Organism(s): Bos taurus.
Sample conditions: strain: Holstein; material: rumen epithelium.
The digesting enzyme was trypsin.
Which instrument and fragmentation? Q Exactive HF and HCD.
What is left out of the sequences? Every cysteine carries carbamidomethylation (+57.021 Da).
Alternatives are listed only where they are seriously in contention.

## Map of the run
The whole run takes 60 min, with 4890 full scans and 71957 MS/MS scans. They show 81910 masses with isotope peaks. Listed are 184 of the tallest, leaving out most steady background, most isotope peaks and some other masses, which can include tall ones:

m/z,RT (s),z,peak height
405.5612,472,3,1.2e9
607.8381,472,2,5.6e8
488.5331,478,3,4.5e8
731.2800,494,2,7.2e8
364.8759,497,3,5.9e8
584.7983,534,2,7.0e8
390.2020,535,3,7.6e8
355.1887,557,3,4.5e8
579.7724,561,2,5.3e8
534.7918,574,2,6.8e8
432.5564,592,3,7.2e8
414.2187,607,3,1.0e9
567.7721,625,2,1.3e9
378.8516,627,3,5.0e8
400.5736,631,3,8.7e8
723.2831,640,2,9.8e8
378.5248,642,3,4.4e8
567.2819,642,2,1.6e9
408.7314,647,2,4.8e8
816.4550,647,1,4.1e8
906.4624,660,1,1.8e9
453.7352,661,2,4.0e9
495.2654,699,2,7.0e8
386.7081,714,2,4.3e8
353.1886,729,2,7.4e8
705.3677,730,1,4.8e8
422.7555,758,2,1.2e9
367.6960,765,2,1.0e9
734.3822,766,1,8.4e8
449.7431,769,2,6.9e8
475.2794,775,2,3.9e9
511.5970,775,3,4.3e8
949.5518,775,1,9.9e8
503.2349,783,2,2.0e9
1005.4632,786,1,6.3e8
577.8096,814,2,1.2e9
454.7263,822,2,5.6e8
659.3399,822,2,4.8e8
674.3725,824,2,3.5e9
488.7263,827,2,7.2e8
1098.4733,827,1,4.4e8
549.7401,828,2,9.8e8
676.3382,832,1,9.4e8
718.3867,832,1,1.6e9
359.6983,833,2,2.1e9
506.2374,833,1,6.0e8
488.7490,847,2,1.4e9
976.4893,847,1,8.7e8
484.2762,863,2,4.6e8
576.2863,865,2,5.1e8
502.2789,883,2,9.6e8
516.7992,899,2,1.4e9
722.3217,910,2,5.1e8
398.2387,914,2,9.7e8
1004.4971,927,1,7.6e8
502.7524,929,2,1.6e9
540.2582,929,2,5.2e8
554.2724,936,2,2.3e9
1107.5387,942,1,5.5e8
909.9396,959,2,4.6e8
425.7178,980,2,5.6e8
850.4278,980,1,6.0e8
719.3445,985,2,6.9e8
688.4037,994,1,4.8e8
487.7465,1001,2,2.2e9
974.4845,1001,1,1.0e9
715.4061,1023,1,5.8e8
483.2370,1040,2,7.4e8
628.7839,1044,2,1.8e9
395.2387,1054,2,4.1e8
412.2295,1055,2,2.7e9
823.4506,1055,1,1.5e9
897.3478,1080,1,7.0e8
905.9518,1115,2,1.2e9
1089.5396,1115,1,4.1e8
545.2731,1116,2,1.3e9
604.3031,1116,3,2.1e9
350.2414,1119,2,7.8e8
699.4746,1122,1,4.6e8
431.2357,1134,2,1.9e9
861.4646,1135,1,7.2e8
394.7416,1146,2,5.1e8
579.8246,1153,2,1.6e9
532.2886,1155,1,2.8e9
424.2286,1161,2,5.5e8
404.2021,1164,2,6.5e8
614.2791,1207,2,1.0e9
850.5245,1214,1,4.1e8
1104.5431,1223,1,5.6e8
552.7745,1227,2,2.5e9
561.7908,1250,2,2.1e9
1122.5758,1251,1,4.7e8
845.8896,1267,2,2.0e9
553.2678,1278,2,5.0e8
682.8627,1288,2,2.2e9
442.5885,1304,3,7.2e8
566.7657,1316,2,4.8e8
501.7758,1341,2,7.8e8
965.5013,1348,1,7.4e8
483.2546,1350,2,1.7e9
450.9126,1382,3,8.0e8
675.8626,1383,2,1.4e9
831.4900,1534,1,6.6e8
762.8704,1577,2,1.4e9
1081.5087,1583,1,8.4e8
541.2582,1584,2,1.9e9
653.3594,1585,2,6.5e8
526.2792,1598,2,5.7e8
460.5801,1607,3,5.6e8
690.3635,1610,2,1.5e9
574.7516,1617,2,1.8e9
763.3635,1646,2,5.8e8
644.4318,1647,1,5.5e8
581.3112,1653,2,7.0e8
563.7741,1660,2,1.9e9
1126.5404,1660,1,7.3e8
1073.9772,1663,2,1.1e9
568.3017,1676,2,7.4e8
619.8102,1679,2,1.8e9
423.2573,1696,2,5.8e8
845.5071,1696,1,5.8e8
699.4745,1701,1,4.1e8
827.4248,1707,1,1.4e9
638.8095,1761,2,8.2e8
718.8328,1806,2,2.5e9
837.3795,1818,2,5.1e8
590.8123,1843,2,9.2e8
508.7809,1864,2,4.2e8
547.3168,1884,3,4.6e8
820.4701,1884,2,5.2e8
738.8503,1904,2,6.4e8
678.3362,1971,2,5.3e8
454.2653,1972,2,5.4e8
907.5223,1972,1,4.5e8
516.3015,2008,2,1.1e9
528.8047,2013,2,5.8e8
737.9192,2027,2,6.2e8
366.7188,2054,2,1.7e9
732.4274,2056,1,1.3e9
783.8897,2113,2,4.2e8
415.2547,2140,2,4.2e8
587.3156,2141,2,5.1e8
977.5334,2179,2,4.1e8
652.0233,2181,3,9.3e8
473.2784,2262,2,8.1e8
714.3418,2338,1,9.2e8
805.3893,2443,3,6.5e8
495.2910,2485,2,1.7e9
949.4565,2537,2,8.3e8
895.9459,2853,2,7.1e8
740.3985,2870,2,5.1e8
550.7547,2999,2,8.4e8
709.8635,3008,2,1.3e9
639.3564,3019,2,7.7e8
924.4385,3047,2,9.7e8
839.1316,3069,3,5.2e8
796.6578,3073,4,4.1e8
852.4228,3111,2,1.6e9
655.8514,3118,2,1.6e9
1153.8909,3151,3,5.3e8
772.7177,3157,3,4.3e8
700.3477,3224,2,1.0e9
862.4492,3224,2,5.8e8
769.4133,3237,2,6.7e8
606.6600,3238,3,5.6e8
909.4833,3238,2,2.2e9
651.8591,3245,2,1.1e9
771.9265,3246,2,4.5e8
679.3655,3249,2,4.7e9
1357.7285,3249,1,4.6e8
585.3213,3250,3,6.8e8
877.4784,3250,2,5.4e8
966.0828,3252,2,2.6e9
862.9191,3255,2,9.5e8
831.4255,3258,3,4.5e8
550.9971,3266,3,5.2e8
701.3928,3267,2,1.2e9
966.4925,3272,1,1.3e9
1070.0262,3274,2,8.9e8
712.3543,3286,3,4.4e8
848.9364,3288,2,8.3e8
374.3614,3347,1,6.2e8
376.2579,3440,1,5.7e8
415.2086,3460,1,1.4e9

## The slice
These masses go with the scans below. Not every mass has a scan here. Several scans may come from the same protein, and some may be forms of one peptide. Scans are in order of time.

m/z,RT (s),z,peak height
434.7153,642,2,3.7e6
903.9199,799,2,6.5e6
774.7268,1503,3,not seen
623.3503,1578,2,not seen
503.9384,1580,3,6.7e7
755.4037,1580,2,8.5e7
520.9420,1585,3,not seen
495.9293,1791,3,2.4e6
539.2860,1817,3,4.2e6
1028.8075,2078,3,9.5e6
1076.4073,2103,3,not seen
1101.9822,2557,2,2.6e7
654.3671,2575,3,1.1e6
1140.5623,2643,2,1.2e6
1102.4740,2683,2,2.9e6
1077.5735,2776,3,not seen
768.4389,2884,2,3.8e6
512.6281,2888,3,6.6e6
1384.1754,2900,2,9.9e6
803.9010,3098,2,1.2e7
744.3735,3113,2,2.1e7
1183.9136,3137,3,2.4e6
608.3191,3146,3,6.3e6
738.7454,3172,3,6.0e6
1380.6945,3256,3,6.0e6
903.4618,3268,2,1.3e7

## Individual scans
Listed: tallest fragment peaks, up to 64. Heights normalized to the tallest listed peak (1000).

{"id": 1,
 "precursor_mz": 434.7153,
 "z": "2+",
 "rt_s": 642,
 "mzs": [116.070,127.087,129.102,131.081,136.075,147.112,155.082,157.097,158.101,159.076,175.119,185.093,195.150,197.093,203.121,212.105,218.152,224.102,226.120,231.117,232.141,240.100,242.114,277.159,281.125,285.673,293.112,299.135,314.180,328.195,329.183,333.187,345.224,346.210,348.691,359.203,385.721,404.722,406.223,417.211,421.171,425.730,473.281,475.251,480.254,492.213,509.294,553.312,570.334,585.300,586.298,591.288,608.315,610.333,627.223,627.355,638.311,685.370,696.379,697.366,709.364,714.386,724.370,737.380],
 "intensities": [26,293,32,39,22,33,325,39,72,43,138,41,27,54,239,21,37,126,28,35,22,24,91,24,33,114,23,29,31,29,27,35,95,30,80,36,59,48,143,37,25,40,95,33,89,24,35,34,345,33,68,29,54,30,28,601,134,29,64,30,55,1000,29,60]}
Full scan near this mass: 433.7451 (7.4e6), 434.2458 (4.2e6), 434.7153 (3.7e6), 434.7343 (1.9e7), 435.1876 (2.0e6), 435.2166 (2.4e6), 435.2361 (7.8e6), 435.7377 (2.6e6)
Ions assigned: y1+ = 147.112, y2+ = 218.152, y3+ = 346.210, y4+ = 475.251, y5+ = 638.311, y6+ = 737.380, b2+ = 231.117, y1-H2O+ = 129.102, y3-H2O+ = 328.195, y3-NH3+ = 329.183, a2+ = 203.121, imm. Y = 136.075
Rank 1: MVYEQAK
How sure: probable, 90%
Protein: Protein Niban 2 (NIBAN2, A0AAA9RW37)
Looks chimeric with: GPSGPQGIR/2 at m/z 434.73, with b2+ = 155.082, y1+ = 175.119, b3+ = 242.114, b4+ = 299.135, y3+ = 345.224, y4+ = 473.281, y5+ = 570.334, y6+ = 627.355, y7+ = 714.386

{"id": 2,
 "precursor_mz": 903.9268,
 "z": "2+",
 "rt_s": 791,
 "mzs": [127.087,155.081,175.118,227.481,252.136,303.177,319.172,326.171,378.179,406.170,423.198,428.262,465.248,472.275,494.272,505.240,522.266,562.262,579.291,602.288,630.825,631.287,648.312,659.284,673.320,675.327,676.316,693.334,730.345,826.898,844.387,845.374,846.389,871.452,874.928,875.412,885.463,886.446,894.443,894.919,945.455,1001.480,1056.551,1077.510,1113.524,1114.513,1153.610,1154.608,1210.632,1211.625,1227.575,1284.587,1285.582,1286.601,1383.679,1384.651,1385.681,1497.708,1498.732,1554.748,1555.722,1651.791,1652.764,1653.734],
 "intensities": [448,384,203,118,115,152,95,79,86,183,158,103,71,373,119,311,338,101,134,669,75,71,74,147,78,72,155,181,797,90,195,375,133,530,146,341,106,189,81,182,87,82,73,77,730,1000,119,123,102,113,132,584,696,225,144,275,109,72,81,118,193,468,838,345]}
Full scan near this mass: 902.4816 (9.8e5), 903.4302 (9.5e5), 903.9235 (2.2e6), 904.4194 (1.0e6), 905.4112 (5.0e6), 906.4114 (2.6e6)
Ions assigned: nothing assigned
Rank 1: unknown

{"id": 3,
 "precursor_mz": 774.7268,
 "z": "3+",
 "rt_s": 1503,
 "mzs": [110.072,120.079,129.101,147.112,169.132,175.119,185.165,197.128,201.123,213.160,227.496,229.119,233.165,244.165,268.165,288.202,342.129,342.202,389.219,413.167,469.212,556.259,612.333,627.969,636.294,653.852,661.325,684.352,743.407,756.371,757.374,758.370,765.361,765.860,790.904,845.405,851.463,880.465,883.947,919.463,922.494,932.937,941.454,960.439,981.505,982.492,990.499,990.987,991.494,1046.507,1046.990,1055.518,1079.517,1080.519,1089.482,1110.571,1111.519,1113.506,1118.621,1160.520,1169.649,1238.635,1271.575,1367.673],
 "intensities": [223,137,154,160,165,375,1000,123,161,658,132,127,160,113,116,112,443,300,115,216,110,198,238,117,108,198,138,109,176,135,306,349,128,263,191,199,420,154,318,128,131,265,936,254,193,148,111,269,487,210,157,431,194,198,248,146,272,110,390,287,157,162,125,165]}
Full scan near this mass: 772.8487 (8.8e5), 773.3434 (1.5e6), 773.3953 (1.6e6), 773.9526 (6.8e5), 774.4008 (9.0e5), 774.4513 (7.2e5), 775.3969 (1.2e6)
Ions assigned: y1+ = 175.119, y6+ = 743.407, y7+ = 880.465, y8+ = 981.505, y9+ = 1110.571, y11++ = 684.352, y13++ = 790.904, y15++ = 883.947, y16++ = 941.454, y17++ = 990.987, y18++ = 1055.518, b2+ = 213.160, b3+ = 342.202, y16-NH3++ = 932.937, y17-NH3++ = 982.492, y18-H2O++ = 1046.507, y18-NH3++ = 1046.990, b15-H2O++ = 845.405, a2+ = 185.165, int VE-CO = 201.123, int VE = 229.119, imm. H = 110.072, y17++ M+1 = 991.494
Rank 1: LVEVN[Deamidated]GENVEKETHQQVVNR
How sure: confident, 98%
Protein: Na(+)/H(+) exchange regulatory cofactor NHE-RF1 (NHERF1, Q3SZK8)

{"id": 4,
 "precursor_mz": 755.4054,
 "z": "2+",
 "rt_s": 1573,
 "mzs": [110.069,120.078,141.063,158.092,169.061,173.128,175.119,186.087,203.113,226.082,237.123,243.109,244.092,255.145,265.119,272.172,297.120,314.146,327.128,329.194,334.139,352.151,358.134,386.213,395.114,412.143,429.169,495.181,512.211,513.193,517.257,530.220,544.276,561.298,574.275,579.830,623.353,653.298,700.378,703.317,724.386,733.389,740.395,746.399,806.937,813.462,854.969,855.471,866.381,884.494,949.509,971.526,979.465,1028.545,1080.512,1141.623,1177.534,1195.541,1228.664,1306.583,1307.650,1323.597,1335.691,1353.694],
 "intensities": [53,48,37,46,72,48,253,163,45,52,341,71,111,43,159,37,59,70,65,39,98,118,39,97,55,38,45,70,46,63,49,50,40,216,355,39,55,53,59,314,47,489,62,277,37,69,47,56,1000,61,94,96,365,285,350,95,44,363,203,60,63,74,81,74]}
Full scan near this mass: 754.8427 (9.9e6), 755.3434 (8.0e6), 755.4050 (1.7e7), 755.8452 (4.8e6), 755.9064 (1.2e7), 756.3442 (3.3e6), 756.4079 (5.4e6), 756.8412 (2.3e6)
Ions assigned: y1+ = 175.119, y5+ = 561.298, y11++ = 579.830, y12++ = 623.353, b2+ = 265.119, b3+ = 352.151, b9+ = 949.509, b13+ = 1335.691, y1-NH3+ = 158.092, y5-NH3+ = 544.276, y6-NH3+ = 700.378, y7-NH3+ = 813.462, y8-NH3+ = 884.494, y9-NH3+ = 971.526, y11-NH3+ = 1141.623, y12-NH3+ = 1228.664, b3-H2O+ = 334.139, b10-H2O+ = 1028.545, a2+ = 237.123, parent-H2O++ = 746.399
Rank 1: TYSLGSALRPTTSR
How sure: probable, 90%
Protein: Vimentin (VIM, P48616)

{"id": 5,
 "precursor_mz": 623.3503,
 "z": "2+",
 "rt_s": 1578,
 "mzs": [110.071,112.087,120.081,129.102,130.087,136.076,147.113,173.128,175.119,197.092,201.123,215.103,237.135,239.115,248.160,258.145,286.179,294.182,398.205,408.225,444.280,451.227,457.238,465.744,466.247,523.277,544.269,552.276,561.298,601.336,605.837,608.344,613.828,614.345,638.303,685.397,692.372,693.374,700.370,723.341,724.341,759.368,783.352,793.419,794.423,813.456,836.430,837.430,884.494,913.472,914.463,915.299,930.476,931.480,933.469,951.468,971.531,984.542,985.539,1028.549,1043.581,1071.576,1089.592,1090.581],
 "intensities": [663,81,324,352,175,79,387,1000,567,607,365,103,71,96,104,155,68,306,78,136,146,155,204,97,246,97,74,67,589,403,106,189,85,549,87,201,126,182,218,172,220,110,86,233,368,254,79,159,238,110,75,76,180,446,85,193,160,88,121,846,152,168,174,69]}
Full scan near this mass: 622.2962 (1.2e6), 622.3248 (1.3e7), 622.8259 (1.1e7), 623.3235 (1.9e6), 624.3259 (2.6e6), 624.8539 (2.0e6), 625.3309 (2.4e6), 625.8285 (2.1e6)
Against scan 4, this peptide measures about 264.11 Da lighter. Recurring here: that scan's y1+ and y5+. Shifted by that mass: scan 4's b9+ to 685.397 (b7+ here), b13+ to 1071.576 (b11+ here).
Ions assigned: y1+ = 175.119, y5+ = 561.298, b2+ = 201.123, b3+ = 258.145, b7+ = 685.397, b10+ = 984.542, b11+ = 1071.576, y5-NH3+ = 544.269, y6-NH3+ = 700.370, y7-NH3+ = 813.456, y8-NH3+ = 884.494, y9-NH3+ = 971.531, y10-NH3+ = 1028.549, b5-H2O+ = 398.205, a2+ = 173.128, a11+ = 1043.581, parent-H2O++ = 614.345, imm. R-NH3 = 112.087
Rank 1: SLGSALRPTTSR
How sure: probable, 85%
Other candidates: anything else, unlikely, 15%
Protein: Vimentin (VIM, P48616)

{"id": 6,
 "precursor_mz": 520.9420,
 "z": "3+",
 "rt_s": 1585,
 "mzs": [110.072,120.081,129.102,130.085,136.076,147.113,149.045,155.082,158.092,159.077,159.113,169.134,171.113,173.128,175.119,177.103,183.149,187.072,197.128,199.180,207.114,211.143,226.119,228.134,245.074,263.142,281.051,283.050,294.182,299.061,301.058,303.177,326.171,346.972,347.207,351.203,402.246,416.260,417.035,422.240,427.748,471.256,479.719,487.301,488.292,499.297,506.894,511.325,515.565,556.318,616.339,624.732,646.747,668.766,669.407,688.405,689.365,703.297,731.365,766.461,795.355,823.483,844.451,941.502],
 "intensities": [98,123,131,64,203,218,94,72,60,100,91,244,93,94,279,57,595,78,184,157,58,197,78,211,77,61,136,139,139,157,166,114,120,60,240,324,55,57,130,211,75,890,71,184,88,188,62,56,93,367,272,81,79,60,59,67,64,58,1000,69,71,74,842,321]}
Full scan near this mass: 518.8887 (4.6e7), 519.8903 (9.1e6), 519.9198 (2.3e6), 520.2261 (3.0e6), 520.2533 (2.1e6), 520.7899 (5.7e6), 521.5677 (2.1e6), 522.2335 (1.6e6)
Ions assigned: y1+ = 175.119, y3+ = 303.177, y4+ = 402.246, y5+ = 499.297, y6+ = 556.318, y7+ = 669.407, y8+ = 766.461, y9+ = 823.483, b2+ = 187.072, b10+ = 795.355, y1-NH3+ = 158.092, a2+ = 159.077
Rank 1: GETGPAGPAGPIGPVGAR
How sure: probable, 90%
Protein: Collagen alpha-1(I) chain (COL1A1, P02453)
Looks chimeric with: VPLDEALQR/2 at m/z 520.79, with b2+ = 197.128, y3+ = 416.260, y4+ = 487.301, y5+ = 616.339, y6+ = 731.365, y7+ = 844.451, y8+ = 941.502

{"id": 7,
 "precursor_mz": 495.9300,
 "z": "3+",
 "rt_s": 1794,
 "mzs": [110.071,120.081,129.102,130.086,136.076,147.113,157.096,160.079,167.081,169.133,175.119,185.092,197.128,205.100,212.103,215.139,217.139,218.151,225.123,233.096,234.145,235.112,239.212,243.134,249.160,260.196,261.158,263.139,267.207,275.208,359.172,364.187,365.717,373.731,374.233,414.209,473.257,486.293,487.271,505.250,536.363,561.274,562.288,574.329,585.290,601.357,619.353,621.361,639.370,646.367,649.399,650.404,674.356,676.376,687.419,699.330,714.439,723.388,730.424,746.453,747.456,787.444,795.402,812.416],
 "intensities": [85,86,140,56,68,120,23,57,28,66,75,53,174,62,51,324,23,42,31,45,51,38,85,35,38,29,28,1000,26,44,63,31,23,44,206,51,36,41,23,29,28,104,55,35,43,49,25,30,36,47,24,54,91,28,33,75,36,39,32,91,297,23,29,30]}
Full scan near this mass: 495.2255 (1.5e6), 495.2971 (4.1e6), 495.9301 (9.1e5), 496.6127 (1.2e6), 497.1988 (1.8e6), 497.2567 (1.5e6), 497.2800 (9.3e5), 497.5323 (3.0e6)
Ions assigned: y1+ = 175.119, y4+ = 585.290, y5+ = 699.330, y6+ = 812.416, b3+ = 414.209, b4+ = 561.274, b5+ = 674.356, b6+ = 787.444, y6-NH3+ = 795.402, a5+ = 646.367, imm. H = 110.071, imm. F = 120.081
Rank 1: RQEFLLNCLHR
How sure: probable, 90%
Protein: RalA-binding protein 1 (RALBP1, F1MPV3)

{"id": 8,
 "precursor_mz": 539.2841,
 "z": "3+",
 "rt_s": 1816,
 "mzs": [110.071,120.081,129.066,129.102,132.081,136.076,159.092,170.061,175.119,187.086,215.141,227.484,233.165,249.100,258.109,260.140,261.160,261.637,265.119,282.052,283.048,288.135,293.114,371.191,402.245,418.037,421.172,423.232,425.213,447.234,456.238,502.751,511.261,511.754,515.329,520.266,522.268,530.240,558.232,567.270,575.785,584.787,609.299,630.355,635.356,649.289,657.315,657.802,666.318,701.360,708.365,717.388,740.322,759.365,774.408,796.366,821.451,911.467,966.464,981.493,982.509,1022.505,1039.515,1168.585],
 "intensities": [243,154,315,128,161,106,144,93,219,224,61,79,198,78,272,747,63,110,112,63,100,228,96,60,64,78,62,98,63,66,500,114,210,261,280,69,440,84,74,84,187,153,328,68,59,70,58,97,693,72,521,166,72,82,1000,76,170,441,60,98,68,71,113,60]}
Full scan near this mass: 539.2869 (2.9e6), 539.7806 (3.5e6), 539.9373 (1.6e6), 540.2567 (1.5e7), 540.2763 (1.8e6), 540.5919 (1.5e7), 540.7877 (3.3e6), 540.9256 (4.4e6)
Ions assigned: y1+ = 175.119, y3+ = 425.213, y4+ = 522.268, y4++ = 261.637, y5+ = 635.356, b10+ = 981.493, imm. Y = 136.076
Rank 1: LKPNLGN[Deamidated]GADLPSYR
How sure: possible, 45%
Other candidates: LKPN[Deamidated]LGNGADLPSYR, unlikely, 5%; anything else, possible, 50%
The doubt is over which residue is modified.
Protein: Nuclear migration protein nudC (NUDC, Q17QG2), if the peptide is right

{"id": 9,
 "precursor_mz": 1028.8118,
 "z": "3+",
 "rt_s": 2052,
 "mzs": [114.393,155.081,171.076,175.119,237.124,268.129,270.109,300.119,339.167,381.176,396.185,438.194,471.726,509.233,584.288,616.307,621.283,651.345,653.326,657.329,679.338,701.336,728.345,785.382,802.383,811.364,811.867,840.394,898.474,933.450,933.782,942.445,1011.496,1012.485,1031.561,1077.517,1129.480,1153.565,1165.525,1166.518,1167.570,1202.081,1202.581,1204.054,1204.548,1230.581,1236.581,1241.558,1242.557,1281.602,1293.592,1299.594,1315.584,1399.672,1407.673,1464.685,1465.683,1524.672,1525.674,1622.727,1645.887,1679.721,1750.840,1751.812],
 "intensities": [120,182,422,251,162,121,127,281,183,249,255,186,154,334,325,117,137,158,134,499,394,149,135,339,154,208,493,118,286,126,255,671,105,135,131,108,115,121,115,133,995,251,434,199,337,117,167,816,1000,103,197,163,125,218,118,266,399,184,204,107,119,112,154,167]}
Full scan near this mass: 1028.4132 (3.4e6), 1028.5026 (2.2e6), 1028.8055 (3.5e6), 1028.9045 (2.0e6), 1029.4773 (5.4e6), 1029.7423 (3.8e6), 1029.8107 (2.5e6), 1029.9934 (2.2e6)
Ions assigned: y1+ = 175.119, y7+ = 701.336, y10+ = 942.445, y10++ = 471.726, y13+ = 1241.558, y13++ = 621.283, y16+ = 1524.672, y17++ = 811.364, b8+ = 679.338, y28-NH3++ = 1315.584, a8+ = 651.345, y13+ M+1 = 1242.557, y16+ M+1 = 1525.674
Rank 1: GLP[Oxidation]GPP[Oxidation]GAP[Oxidation]GPQGFQGPPGEP[Oxidation]GEP[Oxidation]GASGPMGPR
How sure: unlikely, 30%
Other candidates: anything else, likely, 70%
Protein: Collagen alpha-1(I) chain (COL1A1, P02453), if the peptide is right

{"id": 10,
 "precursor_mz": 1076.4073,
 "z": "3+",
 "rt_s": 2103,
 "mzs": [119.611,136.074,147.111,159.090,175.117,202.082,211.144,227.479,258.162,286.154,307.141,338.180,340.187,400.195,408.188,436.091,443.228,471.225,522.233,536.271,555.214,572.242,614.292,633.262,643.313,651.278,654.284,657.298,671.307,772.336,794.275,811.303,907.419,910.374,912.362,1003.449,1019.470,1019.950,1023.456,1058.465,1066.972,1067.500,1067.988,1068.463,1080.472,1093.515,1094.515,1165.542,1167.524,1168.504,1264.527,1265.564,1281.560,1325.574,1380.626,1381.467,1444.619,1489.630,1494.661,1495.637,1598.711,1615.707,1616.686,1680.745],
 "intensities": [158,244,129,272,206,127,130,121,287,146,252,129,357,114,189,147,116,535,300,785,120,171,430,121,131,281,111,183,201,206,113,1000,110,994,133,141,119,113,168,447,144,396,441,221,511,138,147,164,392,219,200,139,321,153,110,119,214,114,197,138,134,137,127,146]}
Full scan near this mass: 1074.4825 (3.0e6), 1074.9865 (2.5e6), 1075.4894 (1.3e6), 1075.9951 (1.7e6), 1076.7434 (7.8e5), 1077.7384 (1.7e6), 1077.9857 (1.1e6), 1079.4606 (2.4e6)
Ions assigned: y1+ = 147.111, y2+ = 307.141, y3+ = 408.188, y4+ = 522.233, y5+ = 651.278, y6+ = 811.303, y7+ = 910.374, y8+ = 1023.456, y9+ = 1080.472, y10+ = 1167.524, y11+ = 1281.560, y12+ = 1444.619, b2+ = 286.154, b3+ = 400.195, b5+ = 572.242, b6+ = 671.307, b11+ = 1381.467, y5-H2O+ = 633.262, y6-NH3+ = 794.275, y11-NH3+ = 1264.527, b5-NH3+ = 555.214, b6-NH3+ = 654.284, a2+ = 258.162, int NS = 202.082, int CDC = 436.091, imm. Y = 136.074, imm. W = 159.090
Rank 1: WVNDGVCDCCDGTDEYNSGIVCENTCK
How sure: confident, 99%
Protein: Glucosidase 2 subunit beta (PRKCSH, Q28034)

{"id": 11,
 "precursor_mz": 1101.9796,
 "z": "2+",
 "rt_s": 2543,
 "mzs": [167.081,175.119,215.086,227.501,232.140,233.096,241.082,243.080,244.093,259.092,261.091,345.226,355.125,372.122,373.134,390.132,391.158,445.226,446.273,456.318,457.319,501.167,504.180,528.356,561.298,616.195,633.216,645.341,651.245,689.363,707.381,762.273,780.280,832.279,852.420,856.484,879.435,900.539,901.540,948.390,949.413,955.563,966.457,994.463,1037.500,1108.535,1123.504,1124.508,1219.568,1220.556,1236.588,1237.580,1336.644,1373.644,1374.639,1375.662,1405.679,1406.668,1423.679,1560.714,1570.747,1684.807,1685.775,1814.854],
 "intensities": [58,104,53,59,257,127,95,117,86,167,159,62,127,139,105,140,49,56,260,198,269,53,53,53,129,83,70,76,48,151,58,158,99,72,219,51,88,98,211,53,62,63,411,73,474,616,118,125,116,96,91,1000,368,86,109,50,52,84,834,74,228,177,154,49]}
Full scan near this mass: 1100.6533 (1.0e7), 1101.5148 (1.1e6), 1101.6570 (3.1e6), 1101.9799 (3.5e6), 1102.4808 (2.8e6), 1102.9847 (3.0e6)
Ions assigned: y1+ = 175.119, y2+ = 232.140, y3+ = 345.226, y4+ = 446.273, y5+ = 561.298, y6+ = 689.363, y7+ = 852.420, y8+ = 966.457, y9+ = 1037.500, y10+ = 1108.535, y11+ = 1237.580, y12+ = 1336.644, y13+ = 1423.679, y14+ = 1570.747, b2+ = 261.091, b3+ = 390.132, b5+ = 633.216, b6+ = 780.280, y11-H2O+ = 1219.568, y11-NH3+ = 1220.556, y13-H2O+ = 1405.679, b2-H2O+ = 243.080, b3-H2O+ = 372.122, b4-H2O+ = 501.167, b5-NH3+ = 616.195, b6-H2O+ = 762.273, a2+ = 233.096, int EE-H2O = 241.082, int EN = 244.093, int EE = 259.092, int EEN-H2O = 355.125, int EEN = 373.134, int ENF = 391.158
Rank 1: EMEENFSVEAANYQDTIGR
How sure: confident, 99%
Protein: Vimentin (VIM, P48616)

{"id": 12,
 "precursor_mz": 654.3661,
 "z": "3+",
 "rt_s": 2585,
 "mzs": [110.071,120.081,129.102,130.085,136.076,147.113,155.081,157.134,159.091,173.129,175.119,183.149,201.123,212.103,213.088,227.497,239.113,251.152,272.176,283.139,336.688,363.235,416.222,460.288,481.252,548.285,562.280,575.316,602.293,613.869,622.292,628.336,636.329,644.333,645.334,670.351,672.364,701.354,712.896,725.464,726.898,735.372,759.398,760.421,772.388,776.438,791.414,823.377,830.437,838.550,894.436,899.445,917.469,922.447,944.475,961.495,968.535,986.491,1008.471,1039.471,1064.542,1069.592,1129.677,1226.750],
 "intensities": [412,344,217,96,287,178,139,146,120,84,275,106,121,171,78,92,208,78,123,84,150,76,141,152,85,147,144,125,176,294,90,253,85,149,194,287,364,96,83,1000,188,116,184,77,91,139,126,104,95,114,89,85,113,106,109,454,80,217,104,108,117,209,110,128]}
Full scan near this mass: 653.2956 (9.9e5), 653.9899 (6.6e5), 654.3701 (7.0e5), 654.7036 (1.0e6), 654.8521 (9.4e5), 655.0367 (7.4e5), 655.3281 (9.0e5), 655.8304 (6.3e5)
Ions assigned: y1+ = 175.119, y6+ = 725.464, y6++ = 363.235, y7+ = 838.550, y10+ = 1129.677, y11+ = 1226.750, y11++ = 613.869, b2+ = 155.081, b7+ = 622.292, b8+ = 735.372, b11+ = 986.491, b12++ = 562.280, imm. H = 110.071
Rank 1: PGPTGPDLPPGHIPIQVIR
How sure: probable, 85%
Other candidates: anything else, unlikely, 15%
Protein: BAG family molecular chaperone regulator 3 (BAG3, F1MIU2)

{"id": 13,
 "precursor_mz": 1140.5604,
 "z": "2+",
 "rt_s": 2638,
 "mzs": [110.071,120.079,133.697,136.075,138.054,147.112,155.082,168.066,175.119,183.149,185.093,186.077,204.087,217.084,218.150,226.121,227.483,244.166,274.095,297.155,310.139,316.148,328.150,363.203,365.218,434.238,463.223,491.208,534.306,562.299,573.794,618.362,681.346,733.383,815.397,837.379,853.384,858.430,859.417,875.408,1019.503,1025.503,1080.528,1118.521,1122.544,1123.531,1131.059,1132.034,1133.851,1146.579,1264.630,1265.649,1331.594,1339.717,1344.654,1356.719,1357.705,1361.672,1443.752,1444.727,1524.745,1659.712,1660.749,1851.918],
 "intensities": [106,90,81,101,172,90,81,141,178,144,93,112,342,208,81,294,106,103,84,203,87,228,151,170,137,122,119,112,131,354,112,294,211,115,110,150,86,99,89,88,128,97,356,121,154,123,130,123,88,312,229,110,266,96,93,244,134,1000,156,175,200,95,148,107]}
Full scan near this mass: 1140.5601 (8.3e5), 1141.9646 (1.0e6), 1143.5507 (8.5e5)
Ions assigned: y1+ = 147.112, y2+ = 244.166, y7+ = 815.397, y10+ = 1080.528, y12+ = 1264.630, y13+ = 1361.672, y13++ = 681.346, y14+ = 1524.745, y17+ = 1851.918, b2+ = 217.084, b3+ = 316.148, y13-NH3+ = 1344.654, parent-NH3++ = 1132.034, int PTE-H2O = 310.139, int PTE = 328.150, int PPAP = 363.203, imm. Y = 136.075
Rank 1: SEVLPTEYPPSPPAPDVMEPK
How sure: confident, 99%
Protein: Glucosidase 2 subunit beta (PRKCSH, Q28034)

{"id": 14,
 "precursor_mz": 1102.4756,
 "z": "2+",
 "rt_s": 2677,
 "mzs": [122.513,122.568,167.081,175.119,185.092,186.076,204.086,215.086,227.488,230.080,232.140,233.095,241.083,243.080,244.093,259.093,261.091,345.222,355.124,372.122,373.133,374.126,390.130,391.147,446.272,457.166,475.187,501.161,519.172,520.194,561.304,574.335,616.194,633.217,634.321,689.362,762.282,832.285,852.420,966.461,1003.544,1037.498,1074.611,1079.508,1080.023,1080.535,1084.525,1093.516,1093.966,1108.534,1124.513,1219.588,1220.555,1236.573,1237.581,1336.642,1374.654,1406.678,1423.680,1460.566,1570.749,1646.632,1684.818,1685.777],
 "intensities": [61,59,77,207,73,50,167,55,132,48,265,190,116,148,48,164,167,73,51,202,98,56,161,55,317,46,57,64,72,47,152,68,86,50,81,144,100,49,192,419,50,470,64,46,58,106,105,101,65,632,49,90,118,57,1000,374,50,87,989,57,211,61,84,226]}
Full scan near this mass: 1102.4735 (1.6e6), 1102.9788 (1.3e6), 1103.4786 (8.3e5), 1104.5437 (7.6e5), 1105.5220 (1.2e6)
Against scan 11, the neutral mass is about 0.99 Da heavier. The peaks in common include scan 11's y7+, y8+, y9+, y10+, y11+, y12+, y13+ and y14+.
Ions assigned: y1+ = 175.119, y2+ = 232.140, y3+ = 345.222, y4+ = 446.272, y5+ = 561.304, y6+ = 689.362, y7+ = 852.420, y8+ = 966.461, y9+ = 1037.498, y10+ = 1108.534, y11+ = 1237.581, y12+ = 1336.642, y13+ = 1423.680, y14+ = 1570.749, y15+ = 1685.777, b2+ = 261.091, b3+ = 390.130, b4+ = 519.172, y11-NH3+ = 1220.555, b2-H2O+ = 243.080, b3-H2O+ = 372.122, b4-H2O+ = 501.161, b5-H2O+ = 616.194, a2+ = 233.095, parent-NH3++ = 1093.966, int EE-H2O = 241.083, int QD = 244.093, int EE = 259.093
Rank 1: EMEEN[Deamidated]FSVEAANYQDTIGR
How sure: possible, 50%
Other candidates: EMEENFSVEAANYQDTIGR via the M+1 peak, possible, 45%
Either deamidation, or the instrument picked a heavier isotope.
Protein: Vimentin (VIM, P48616)

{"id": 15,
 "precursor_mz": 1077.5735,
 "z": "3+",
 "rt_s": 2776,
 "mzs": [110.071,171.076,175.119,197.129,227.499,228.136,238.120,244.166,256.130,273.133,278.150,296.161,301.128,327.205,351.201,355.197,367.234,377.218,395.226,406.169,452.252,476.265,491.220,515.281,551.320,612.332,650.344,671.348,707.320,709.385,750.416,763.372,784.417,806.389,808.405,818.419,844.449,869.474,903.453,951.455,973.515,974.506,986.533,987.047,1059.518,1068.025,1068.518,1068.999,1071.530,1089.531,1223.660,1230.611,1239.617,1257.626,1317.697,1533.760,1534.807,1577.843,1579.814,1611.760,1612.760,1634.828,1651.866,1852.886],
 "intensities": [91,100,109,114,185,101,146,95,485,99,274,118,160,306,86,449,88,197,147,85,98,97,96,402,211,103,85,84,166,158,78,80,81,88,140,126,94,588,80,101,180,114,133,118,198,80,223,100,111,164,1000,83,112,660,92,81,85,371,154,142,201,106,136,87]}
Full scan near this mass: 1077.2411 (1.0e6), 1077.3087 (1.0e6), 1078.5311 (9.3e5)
Ions assigned: y2+ = 244.166, y5+ = 515.281, y9+ = 869.474, y13+ = 1223.660, y13++ = 612.332, y17+ = 1577.843, y21++ = 986.533, b2+ = 197.129, b4+ = 355.197, b5+ = 452.252, b6+ = 551.320, b8+ = 808.405, b11+ = 1089.531, b13+ = 1257.626, b17+ = 1651.866, y10-NH3++ = 476.265, b11-H2O+ = 1071.530, b13-H2O+ = 1239.617, a4+ = 327.205, int PSA-H2O = 238.120, int PSA = 256.130, int PPT-H2O = 278.150, int PPT = 296.161, int PPTV = 395.226
Rank 1: VPSAPVPCPPSPAPPTVPSAVPSAVPSAVPSSPK via the M+2 peak
How sure: probable, 90%
Protein: BAG family molecular chaperone regulator 3 (BAG3, F1MIU2)

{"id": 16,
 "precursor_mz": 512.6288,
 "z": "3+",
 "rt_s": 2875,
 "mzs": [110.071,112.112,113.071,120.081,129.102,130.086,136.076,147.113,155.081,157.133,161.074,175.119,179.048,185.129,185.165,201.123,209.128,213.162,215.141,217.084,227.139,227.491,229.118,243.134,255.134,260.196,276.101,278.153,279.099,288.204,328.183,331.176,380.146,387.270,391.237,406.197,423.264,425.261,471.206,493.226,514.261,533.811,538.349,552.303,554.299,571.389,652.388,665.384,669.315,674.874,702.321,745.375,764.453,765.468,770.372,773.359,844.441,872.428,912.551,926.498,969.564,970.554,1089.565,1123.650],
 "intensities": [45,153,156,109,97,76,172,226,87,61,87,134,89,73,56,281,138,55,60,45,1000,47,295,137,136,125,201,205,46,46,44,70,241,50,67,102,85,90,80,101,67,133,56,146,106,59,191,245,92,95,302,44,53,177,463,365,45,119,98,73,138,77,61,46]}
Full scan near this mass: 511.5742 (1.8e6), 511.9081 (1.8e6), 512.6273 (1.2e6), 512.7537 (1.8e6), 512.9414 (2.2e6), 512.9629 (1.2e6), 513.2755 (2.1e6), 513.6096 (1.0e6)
Ions assigned: y1+ = 175.119, y2+ = 288.204, y3+ = 425.261, y4+ = 538.349, y5+ = 652.388, y6+ = 765.468, y7+ = 912.551, y8+ = 969.564, y9++ = 533.811, y10+ = 1123.650, b2+ = 229.118, a2+ = 201.123, imm. H = 110.071, imm. F = 120.081
Rank 1: VEIAGPGFINIHLR
How sure: confident, 99%
Protein: Arginine--tRNA ligase, cytoplasmic (RARS1, A7YW98)

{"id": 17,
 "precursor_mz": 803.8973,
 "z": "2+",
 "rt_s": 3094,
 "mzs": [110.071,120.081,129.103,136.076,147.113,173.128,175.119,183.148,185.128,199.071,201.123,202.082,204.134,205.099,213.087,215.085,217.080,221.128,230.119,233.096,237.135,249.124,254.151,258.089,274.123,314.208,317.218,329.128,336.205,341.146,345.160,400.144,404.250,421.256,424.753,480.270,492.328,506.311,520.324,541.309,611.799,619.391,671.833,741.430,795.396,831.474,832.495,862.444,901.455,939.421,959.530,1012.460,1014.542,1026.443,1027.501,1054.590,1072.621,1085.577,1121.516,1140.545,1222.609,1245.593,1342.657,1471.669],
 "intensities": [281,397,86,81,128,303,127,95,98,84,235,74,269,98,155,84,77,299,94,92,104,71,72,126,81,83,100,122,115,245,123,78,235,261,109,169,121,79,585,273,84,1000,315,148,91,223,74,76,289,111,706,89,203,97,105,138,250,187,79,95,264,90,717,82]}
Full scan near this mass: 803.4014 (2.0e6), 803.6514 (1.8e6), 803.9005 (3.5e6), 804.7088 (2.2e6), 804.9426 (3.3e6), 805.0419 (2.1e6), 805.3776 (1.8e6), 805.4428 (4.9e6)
Ions assigned: nothing assigned
Rank 1: no reliable match

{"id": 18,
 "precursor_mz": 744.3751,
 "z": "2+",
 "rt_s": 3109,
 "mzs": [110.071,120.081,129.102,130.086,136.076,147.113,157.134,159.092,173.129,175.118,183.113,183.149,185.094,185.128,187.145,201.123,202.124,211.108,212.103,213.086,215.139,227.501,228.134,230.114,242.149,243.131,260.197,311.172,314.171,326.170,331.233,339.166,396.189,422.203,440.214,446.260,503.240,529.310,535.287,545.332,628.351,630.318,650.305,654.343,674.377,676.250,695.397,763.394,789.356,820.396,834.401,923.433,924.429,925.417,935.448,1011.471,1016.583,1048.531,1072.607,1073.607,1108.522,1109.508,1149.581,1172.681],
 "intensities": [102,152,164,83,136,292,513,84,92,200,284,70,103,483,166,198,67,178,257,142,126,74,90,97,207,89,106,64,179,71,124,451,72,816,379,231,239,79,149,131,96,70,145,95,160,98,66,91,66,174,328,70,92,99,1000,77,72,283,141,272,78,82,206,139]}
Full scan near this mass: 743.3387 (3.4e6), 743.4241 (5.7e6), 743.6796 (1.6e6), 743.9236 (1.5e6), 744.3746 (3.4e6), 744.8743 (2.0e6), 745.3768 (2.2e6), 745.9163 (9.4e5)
Ions assigned: y1+ = 147.113, y2+ = 260.197, y3+ = 331.233, y4+ = 446.260, y5+ = 545.332, y6+ = 674.377, y7+ = 834.401, y8+ = 935.448, y9+ = 1048.531, y10+ = 1149.581, b2+ = 211.108, b3+ = 339.166, b4+ = 440.214, b6+ = 654.343, y1-H2O+ = 129.102, y1-NH3+ = 130.086, y11-H2O++ = 630.318, b4-H2O+ = 422.203, b5-H2O+ = 535.287, a2+ = 183.113, a3+ = 311.172, int AL-CO = 157.134, int AL = 185.128, int TL-CO = 187.145, int QT-H2O = 212.103, int TL = 215.139, int VQ = 228.134, int QT = 230.114
Rank 1: [Gln->pyro-Glu]-QVQTLTCEVDALK
How sure: confident, 99%
Protein: Vimentin (VIM, P48616)

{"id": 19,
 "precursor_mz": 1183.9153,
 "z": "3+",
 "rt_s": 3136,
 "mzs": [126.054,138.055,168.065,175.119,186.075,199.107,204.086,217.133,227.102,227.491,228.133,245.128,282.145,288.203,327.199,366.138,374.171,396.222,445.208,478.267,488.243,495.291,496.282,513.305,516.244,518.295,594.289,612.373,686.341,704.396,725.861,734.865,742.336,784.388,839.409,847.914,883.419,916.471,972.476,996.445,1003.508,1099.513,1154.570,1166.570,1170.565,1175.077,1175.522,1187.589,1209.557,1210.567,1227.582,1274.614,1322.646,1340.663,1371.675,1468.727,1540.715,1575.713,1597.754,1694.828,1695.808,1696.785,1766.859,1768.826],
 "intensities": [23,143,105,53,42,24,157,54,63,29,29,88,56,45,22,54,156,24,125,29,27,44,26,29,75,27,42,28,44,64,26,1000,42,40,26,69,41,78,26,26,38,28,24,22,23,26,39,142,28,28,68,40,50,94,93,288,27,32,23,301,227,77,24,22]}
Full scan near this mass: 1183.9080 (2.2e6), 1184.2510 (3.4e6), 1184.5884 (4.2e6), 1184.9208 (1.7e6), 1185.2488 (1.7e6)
Ions assigned: y1+ = 175.119, y2+ = 288.203, y4+ = 518.295, y6+ = 704.396, y8+ = 916.471, y9+ = 1003.508, y11+ = 1187.589, y11++ = 594.289, y12+ = 1274.614, y13+ = 1371.675, y13++ = 686.341, y14+ = 1468.727, y14++ = 734.865, y15+ = 1597.754, y16+ = 1694.828, y16++ = 847.914, y17++ = 883.419, b2+ = 228.133, b3+ = 327.199, b5+ = 513.305, b6+ = 612.373, b10+ = 1099.513, b11+ = 1170.565, b12+ = 1227.582, b13+ = 1340.663, y14-H2O++ = 725.861, y16-NH3++ = 839.409, b4-H2O+ = 396.222, b5-H2O+ = 495.291, b5-NH3+ = 496.282, b12-H2O+ = 1209.557, b12-NH3+ = 1210.567, b13-H2O+ = 1322.646, b16-H2O+ = 1695.808, b16-NH3+ = 1696.785, b17-H2O+ = 1766.859, int PE-CO = 199.107, int PF-CO = 217.133, int PE = 227.102, int PF = 245.128, int PPS = 282.145, int PFE = 374.171, int PFEA = 445.208, int PFEAA = 516.244
Rank 1: QVVSVVQDEDAGLPFEAAPEPPSPSSPDSVTELR
How sure: confident, 99%
Protein: Protein Niban 2 (NIBAN2, A0AAA9RW37)

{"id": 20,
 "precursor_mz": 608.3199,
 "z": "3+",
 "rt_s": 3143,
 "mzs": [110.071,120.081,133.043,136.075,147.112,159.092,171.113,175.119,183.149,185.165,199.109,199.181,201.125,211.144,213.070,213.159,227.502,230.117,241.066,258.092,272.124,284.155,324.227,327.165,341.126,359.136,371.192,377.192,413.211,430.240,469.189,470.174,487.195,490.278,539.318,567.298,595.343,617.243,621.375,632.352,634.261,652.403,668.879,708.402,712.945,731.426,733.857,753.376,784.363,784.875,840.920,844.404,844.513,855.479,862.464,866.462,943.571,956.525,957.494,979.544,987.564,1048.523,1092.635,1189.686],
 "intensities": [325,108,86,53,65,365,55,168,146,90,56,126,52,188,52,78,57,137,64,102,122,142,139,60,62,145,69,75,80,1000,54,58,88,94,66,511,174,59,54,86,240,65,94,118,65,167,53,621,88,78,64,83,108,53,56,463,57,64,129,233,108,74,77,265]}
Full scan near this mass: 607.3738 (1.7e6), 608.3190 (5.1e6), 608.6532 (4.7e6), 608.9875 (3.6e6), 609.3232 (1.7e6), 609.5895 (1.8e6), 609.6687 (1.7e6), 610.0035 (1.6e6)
Ions assigned: y1+ = 175.119, y4+ = 430.240, y5+ = 567.298, y5++ = 284.155, y6+ = 753.376, y6++ = 377.192, y7+ = 866.462, y8+ = 979.544, y8++ = 490.278, y9+ = 1092.635, y10+ = 1189.686, y10++ = 595.343, y11++ = 668.879, b2+ = 258.092, b3+ = 359.136, b4+ = 487.195, b5+ = 634.261, b7+ = 844.404, b8+ = 957.494, y4-NH3+ = 413.211, b3-H2O+ = 341.126, b4-H2O+ = 469.189, b4-NH3+ = 470.174, b5-NH3+ = 617.243, a1+ = 133.043, int PT-CO = 171.113, int PL-CO = 183.149, int PT = 199.109, int PL = 211.144, int PLI = 324.227, int PTQ = 327.165, imm. H = 110.071, imm. F = 120.081, imm. W = 159.092
Rank 1: CPTQFPLILWHPSAR
How sure: confident, 99%
Protein: Protein Niban 2 (NIBAN2, A0AAA9RW37)

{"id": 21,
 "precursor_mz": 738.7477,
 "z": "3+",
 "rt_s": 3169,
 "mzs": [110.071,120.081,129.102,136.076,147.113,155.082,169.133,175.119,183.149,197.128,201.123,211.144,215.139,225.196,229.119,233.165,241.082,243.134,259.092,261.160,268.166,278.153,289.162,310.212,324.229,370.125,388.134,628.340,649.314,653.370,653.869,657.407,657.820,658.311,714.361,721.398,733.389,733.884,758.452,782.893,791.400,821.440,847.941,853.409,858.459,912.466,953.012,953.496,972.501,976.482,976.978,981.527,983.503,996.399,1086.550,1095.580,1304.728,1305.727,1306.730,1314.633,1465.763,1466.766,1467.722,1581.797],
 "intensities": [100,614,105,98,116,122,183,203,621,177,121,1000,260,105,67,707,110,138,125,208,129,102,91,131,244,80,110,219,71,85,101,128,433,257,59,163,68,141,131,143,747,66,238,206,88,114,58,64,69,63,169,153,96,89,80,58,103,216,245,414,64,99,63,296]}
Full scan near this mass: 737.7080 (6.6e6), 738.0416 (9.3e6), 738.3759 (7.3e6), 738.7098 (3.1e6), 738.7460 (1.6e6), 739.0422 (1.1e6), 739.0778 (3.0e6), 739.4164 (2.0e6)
Ions assigned: y1+ = 175.119, y6+ = 721.398, y7+ = 858.459, y8+ = 972.501, y9+ = 1086.550, y11+ = 1314.633, y11++ = 657.820, y12++ = 714.361, y14+ = 1581.797, y14++ = 791.400, y15++ = 847.941, y17++ = 953.012, b2+ = 211.144, b3+ = 310.212, y11-NH3++ = 649.314, y13-NH3+ = 1467.722, y14-NH3++ = 782.893, a2+ = 183.149, int PG = 155.082, int PV-CO = 169.133, int PV = 197.128, int LPG = 268.166, int PIL = 324.229, imm. H = 110.071, imm. Y = 136.076
Rank 1: IPVPILPGLPMNNHGNYIVR
How sure: confident, 99%
Protein: Electron transfer flavoprotein-ubiquinone oxidoreductase, mitochondrial (ETFDH, Q2KIG0)

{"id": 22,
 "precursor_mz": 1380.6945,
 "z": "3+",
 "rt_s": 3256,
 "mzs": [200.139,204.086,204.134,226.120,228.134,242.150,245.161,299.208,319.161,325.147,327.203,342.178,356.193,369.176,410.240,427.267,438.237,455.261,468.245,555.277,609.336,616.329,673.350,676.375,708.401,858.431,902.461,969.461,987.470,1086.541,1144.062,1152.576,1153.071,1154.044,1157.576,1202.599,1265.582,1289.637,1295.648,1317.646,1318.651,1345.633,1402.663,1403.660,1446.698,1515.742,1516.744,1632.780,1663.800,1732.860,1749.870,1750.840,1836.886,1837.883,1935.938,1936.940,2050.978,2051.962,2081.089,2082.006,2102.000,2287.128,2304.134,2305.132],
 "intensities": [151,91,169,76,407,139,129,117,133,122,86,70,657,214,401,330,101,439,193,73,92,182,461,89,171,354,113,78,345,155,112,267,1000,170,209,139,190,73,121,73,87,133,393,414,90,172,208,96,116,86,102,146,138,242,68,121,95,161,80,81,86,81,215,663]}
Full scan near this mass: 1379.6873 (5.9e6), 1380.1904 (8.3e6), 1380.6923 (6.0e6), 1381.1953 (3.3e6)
Ions assigned: nothing assigned
Rank 1: unknown

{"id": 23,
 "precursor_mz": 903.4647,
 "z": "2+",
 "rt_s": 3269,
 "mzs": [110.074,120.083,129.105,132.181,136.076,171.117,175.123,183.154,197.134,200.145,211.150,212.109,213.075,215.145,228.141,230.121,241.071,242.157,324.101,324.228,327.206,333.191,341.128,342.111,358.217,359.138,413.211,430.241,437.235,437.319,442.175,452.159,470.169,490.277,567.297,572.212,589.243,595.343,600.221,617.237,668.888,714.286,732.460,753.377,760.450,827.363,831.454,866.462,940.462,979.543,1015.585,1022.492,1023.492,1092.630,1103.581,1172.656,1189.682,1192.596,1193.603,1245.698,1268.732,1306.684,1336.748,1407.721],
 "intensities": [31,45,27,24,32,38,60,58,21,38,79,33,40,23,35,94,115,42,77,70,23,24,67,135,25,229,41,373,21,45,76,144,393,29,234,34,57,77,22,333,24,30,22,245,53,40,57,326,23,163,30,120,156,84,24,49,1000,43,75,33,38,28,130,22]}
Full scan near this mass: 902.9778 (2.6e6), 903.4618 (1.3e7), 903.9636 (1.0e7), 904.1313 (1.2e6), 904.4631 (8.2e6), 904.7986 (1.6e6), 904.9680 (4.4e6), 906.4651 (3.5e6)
Relative to scan 20, the neutral mass is about 17.02 Da lighter. Recurring here: that scan's y5+, y6+, y7+, y8+, y8++, y9+, y10+ and y10++. Moved by the same mass: that scan's b4+ to 470.169, b5+ to 617.237, b8+ to 940.462.
Ions assigned: y3+ = 333.191, y4+ = 430.241, y5+ = 567.297, y6+ = 753.377, y7+ = 866.462, y8+ = 979.543, y8++ = 490.277, y9+ = 1092.630, y10+ = 1189.682, y10++ = 595.343, y11+ = 1336.748, b3+ = 359.138, b4+ = 470.169, b5+ = 617.237, b6+ = 714.286, b8+ = 940.462, y4-NH3+ = 413.211, y10-NH3+ = 1172.656, b3-H2O+ = 341.128, b4-H2O+ = 452.159, a4+ = 442.175, a5+ = 589.243, int PLI = 324.228, int PLILWH = 760.450
Rank 1: CPTQ[Ammonia-loss]FPLILWHPSAR
How sure: likely, 75%
Other candidates: anything else, unlikely, 25%
Protein: Protein Niban 2 (NIBAN2, A0AAA9RW37), if the peptide is right

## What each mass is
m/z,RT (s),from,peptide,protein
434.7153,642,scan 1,MVYEQAK,NIBAN2
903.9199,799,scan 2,unlabelled,-
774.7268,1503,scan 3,LVEVN[Deamidated]GENVEKETHQQVVNR,NHERF1
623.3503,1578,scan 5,SLGSALRPTTSR,VIM
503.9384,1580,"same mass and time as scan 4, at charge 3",TYSLGSALRPTTSR,VIM
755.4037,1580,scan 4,TYSLGSALRPTTSR,VIM
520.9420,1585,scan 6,GETGPAGPAGPIGPVGAR,COL1A1
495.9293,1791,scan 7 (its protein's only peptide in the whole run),RQEFLLNCLHR,RALBP1 (rests on one peptide)
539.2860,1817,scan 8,LKPNLGN[Deamidated]GADLPSYR (only a guess),"NUDC, if the peptide is right"
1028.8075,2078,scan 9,GLP[Oxidation]GPP[Oxidation]GAP[Oxidation]GPQGFQGPPGEP[Oxidation]GEP[Oxidation]GASGPMGPR (only a guess),"COL1A1, if the peptide is right"
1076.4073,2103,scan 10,WVNDGVCDCCDGTDEYNSGIVCENTCK,PRKCSH
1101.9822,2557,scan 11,EMEENFSVEAANYQDTIGR,VIM
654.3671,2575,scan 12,PGPTGPDLPPGHIPIQVIR,BAG3
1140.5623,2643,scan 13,SEVLPTEYPPSPPAPDVMEPK,PRKCSH
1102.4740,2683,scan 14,EMEEN[Deamidated]FSVEAANYQDTIGR (uncertain),VIM
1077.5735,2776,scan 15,VPSAPVPCPPSPAPPTVPSAVPSAVPSAVPSSPK via the M+2 peak,BAG3
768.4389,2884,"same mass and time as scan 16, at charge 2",VEIAGPGFINIHLR,RARS1
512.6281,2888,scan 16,VEIAGPGFINIHLR,RARS1
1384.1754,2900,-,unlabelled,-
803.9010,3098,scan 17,unlabelled,-
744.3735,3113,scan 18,[Gln->pyro-Glu]-QVQTLTCEVDALK,VIM
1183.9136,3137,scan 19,QVVSVVQDEDAGLPFEAAPEPPSPSSPDSVTELR,NIBAN2
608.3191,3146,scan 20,CPTQFPLILWHPSAR,NIBAN2
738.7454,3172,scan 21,IPVPILPGLPMNNHGNYIVR,ETFDH
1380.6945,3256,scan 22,unlabelled,-
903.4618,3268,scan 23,CPTQ[Ammonia-loss]FPLILWHPSAR (uncertain),"NIBAN2, if the peptide is right"

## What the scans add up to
- Scans 1, 19 and 20: 3 peptides of Protein Niban 2 (NIBAN2, A0AAA9RW37). These scans cover residues 294-308, 418-424 and 760-793 of its 885 residues. Scan 23 may belong here too.
- Scans 4, 5, 11, 14 and 18: 4 peptides of Vimentin (VIM, P48616). These scans cover residues 37-50, 322-334 and 346-364 of its 466 residues.
- Scans 10 and 13: 2 peptides of Glucosidase 2 subunit beta (PRKCSH, Q28034). These scans cover residues 90-116 and 281-301 of its 533 residues.
- Scans 12 and 15: 2 peptides of BAG family molecular chaperone regulator 3 (BAG3, F1MIU2). These scans cover residues 327-345 and 368-401 of its 585 residues.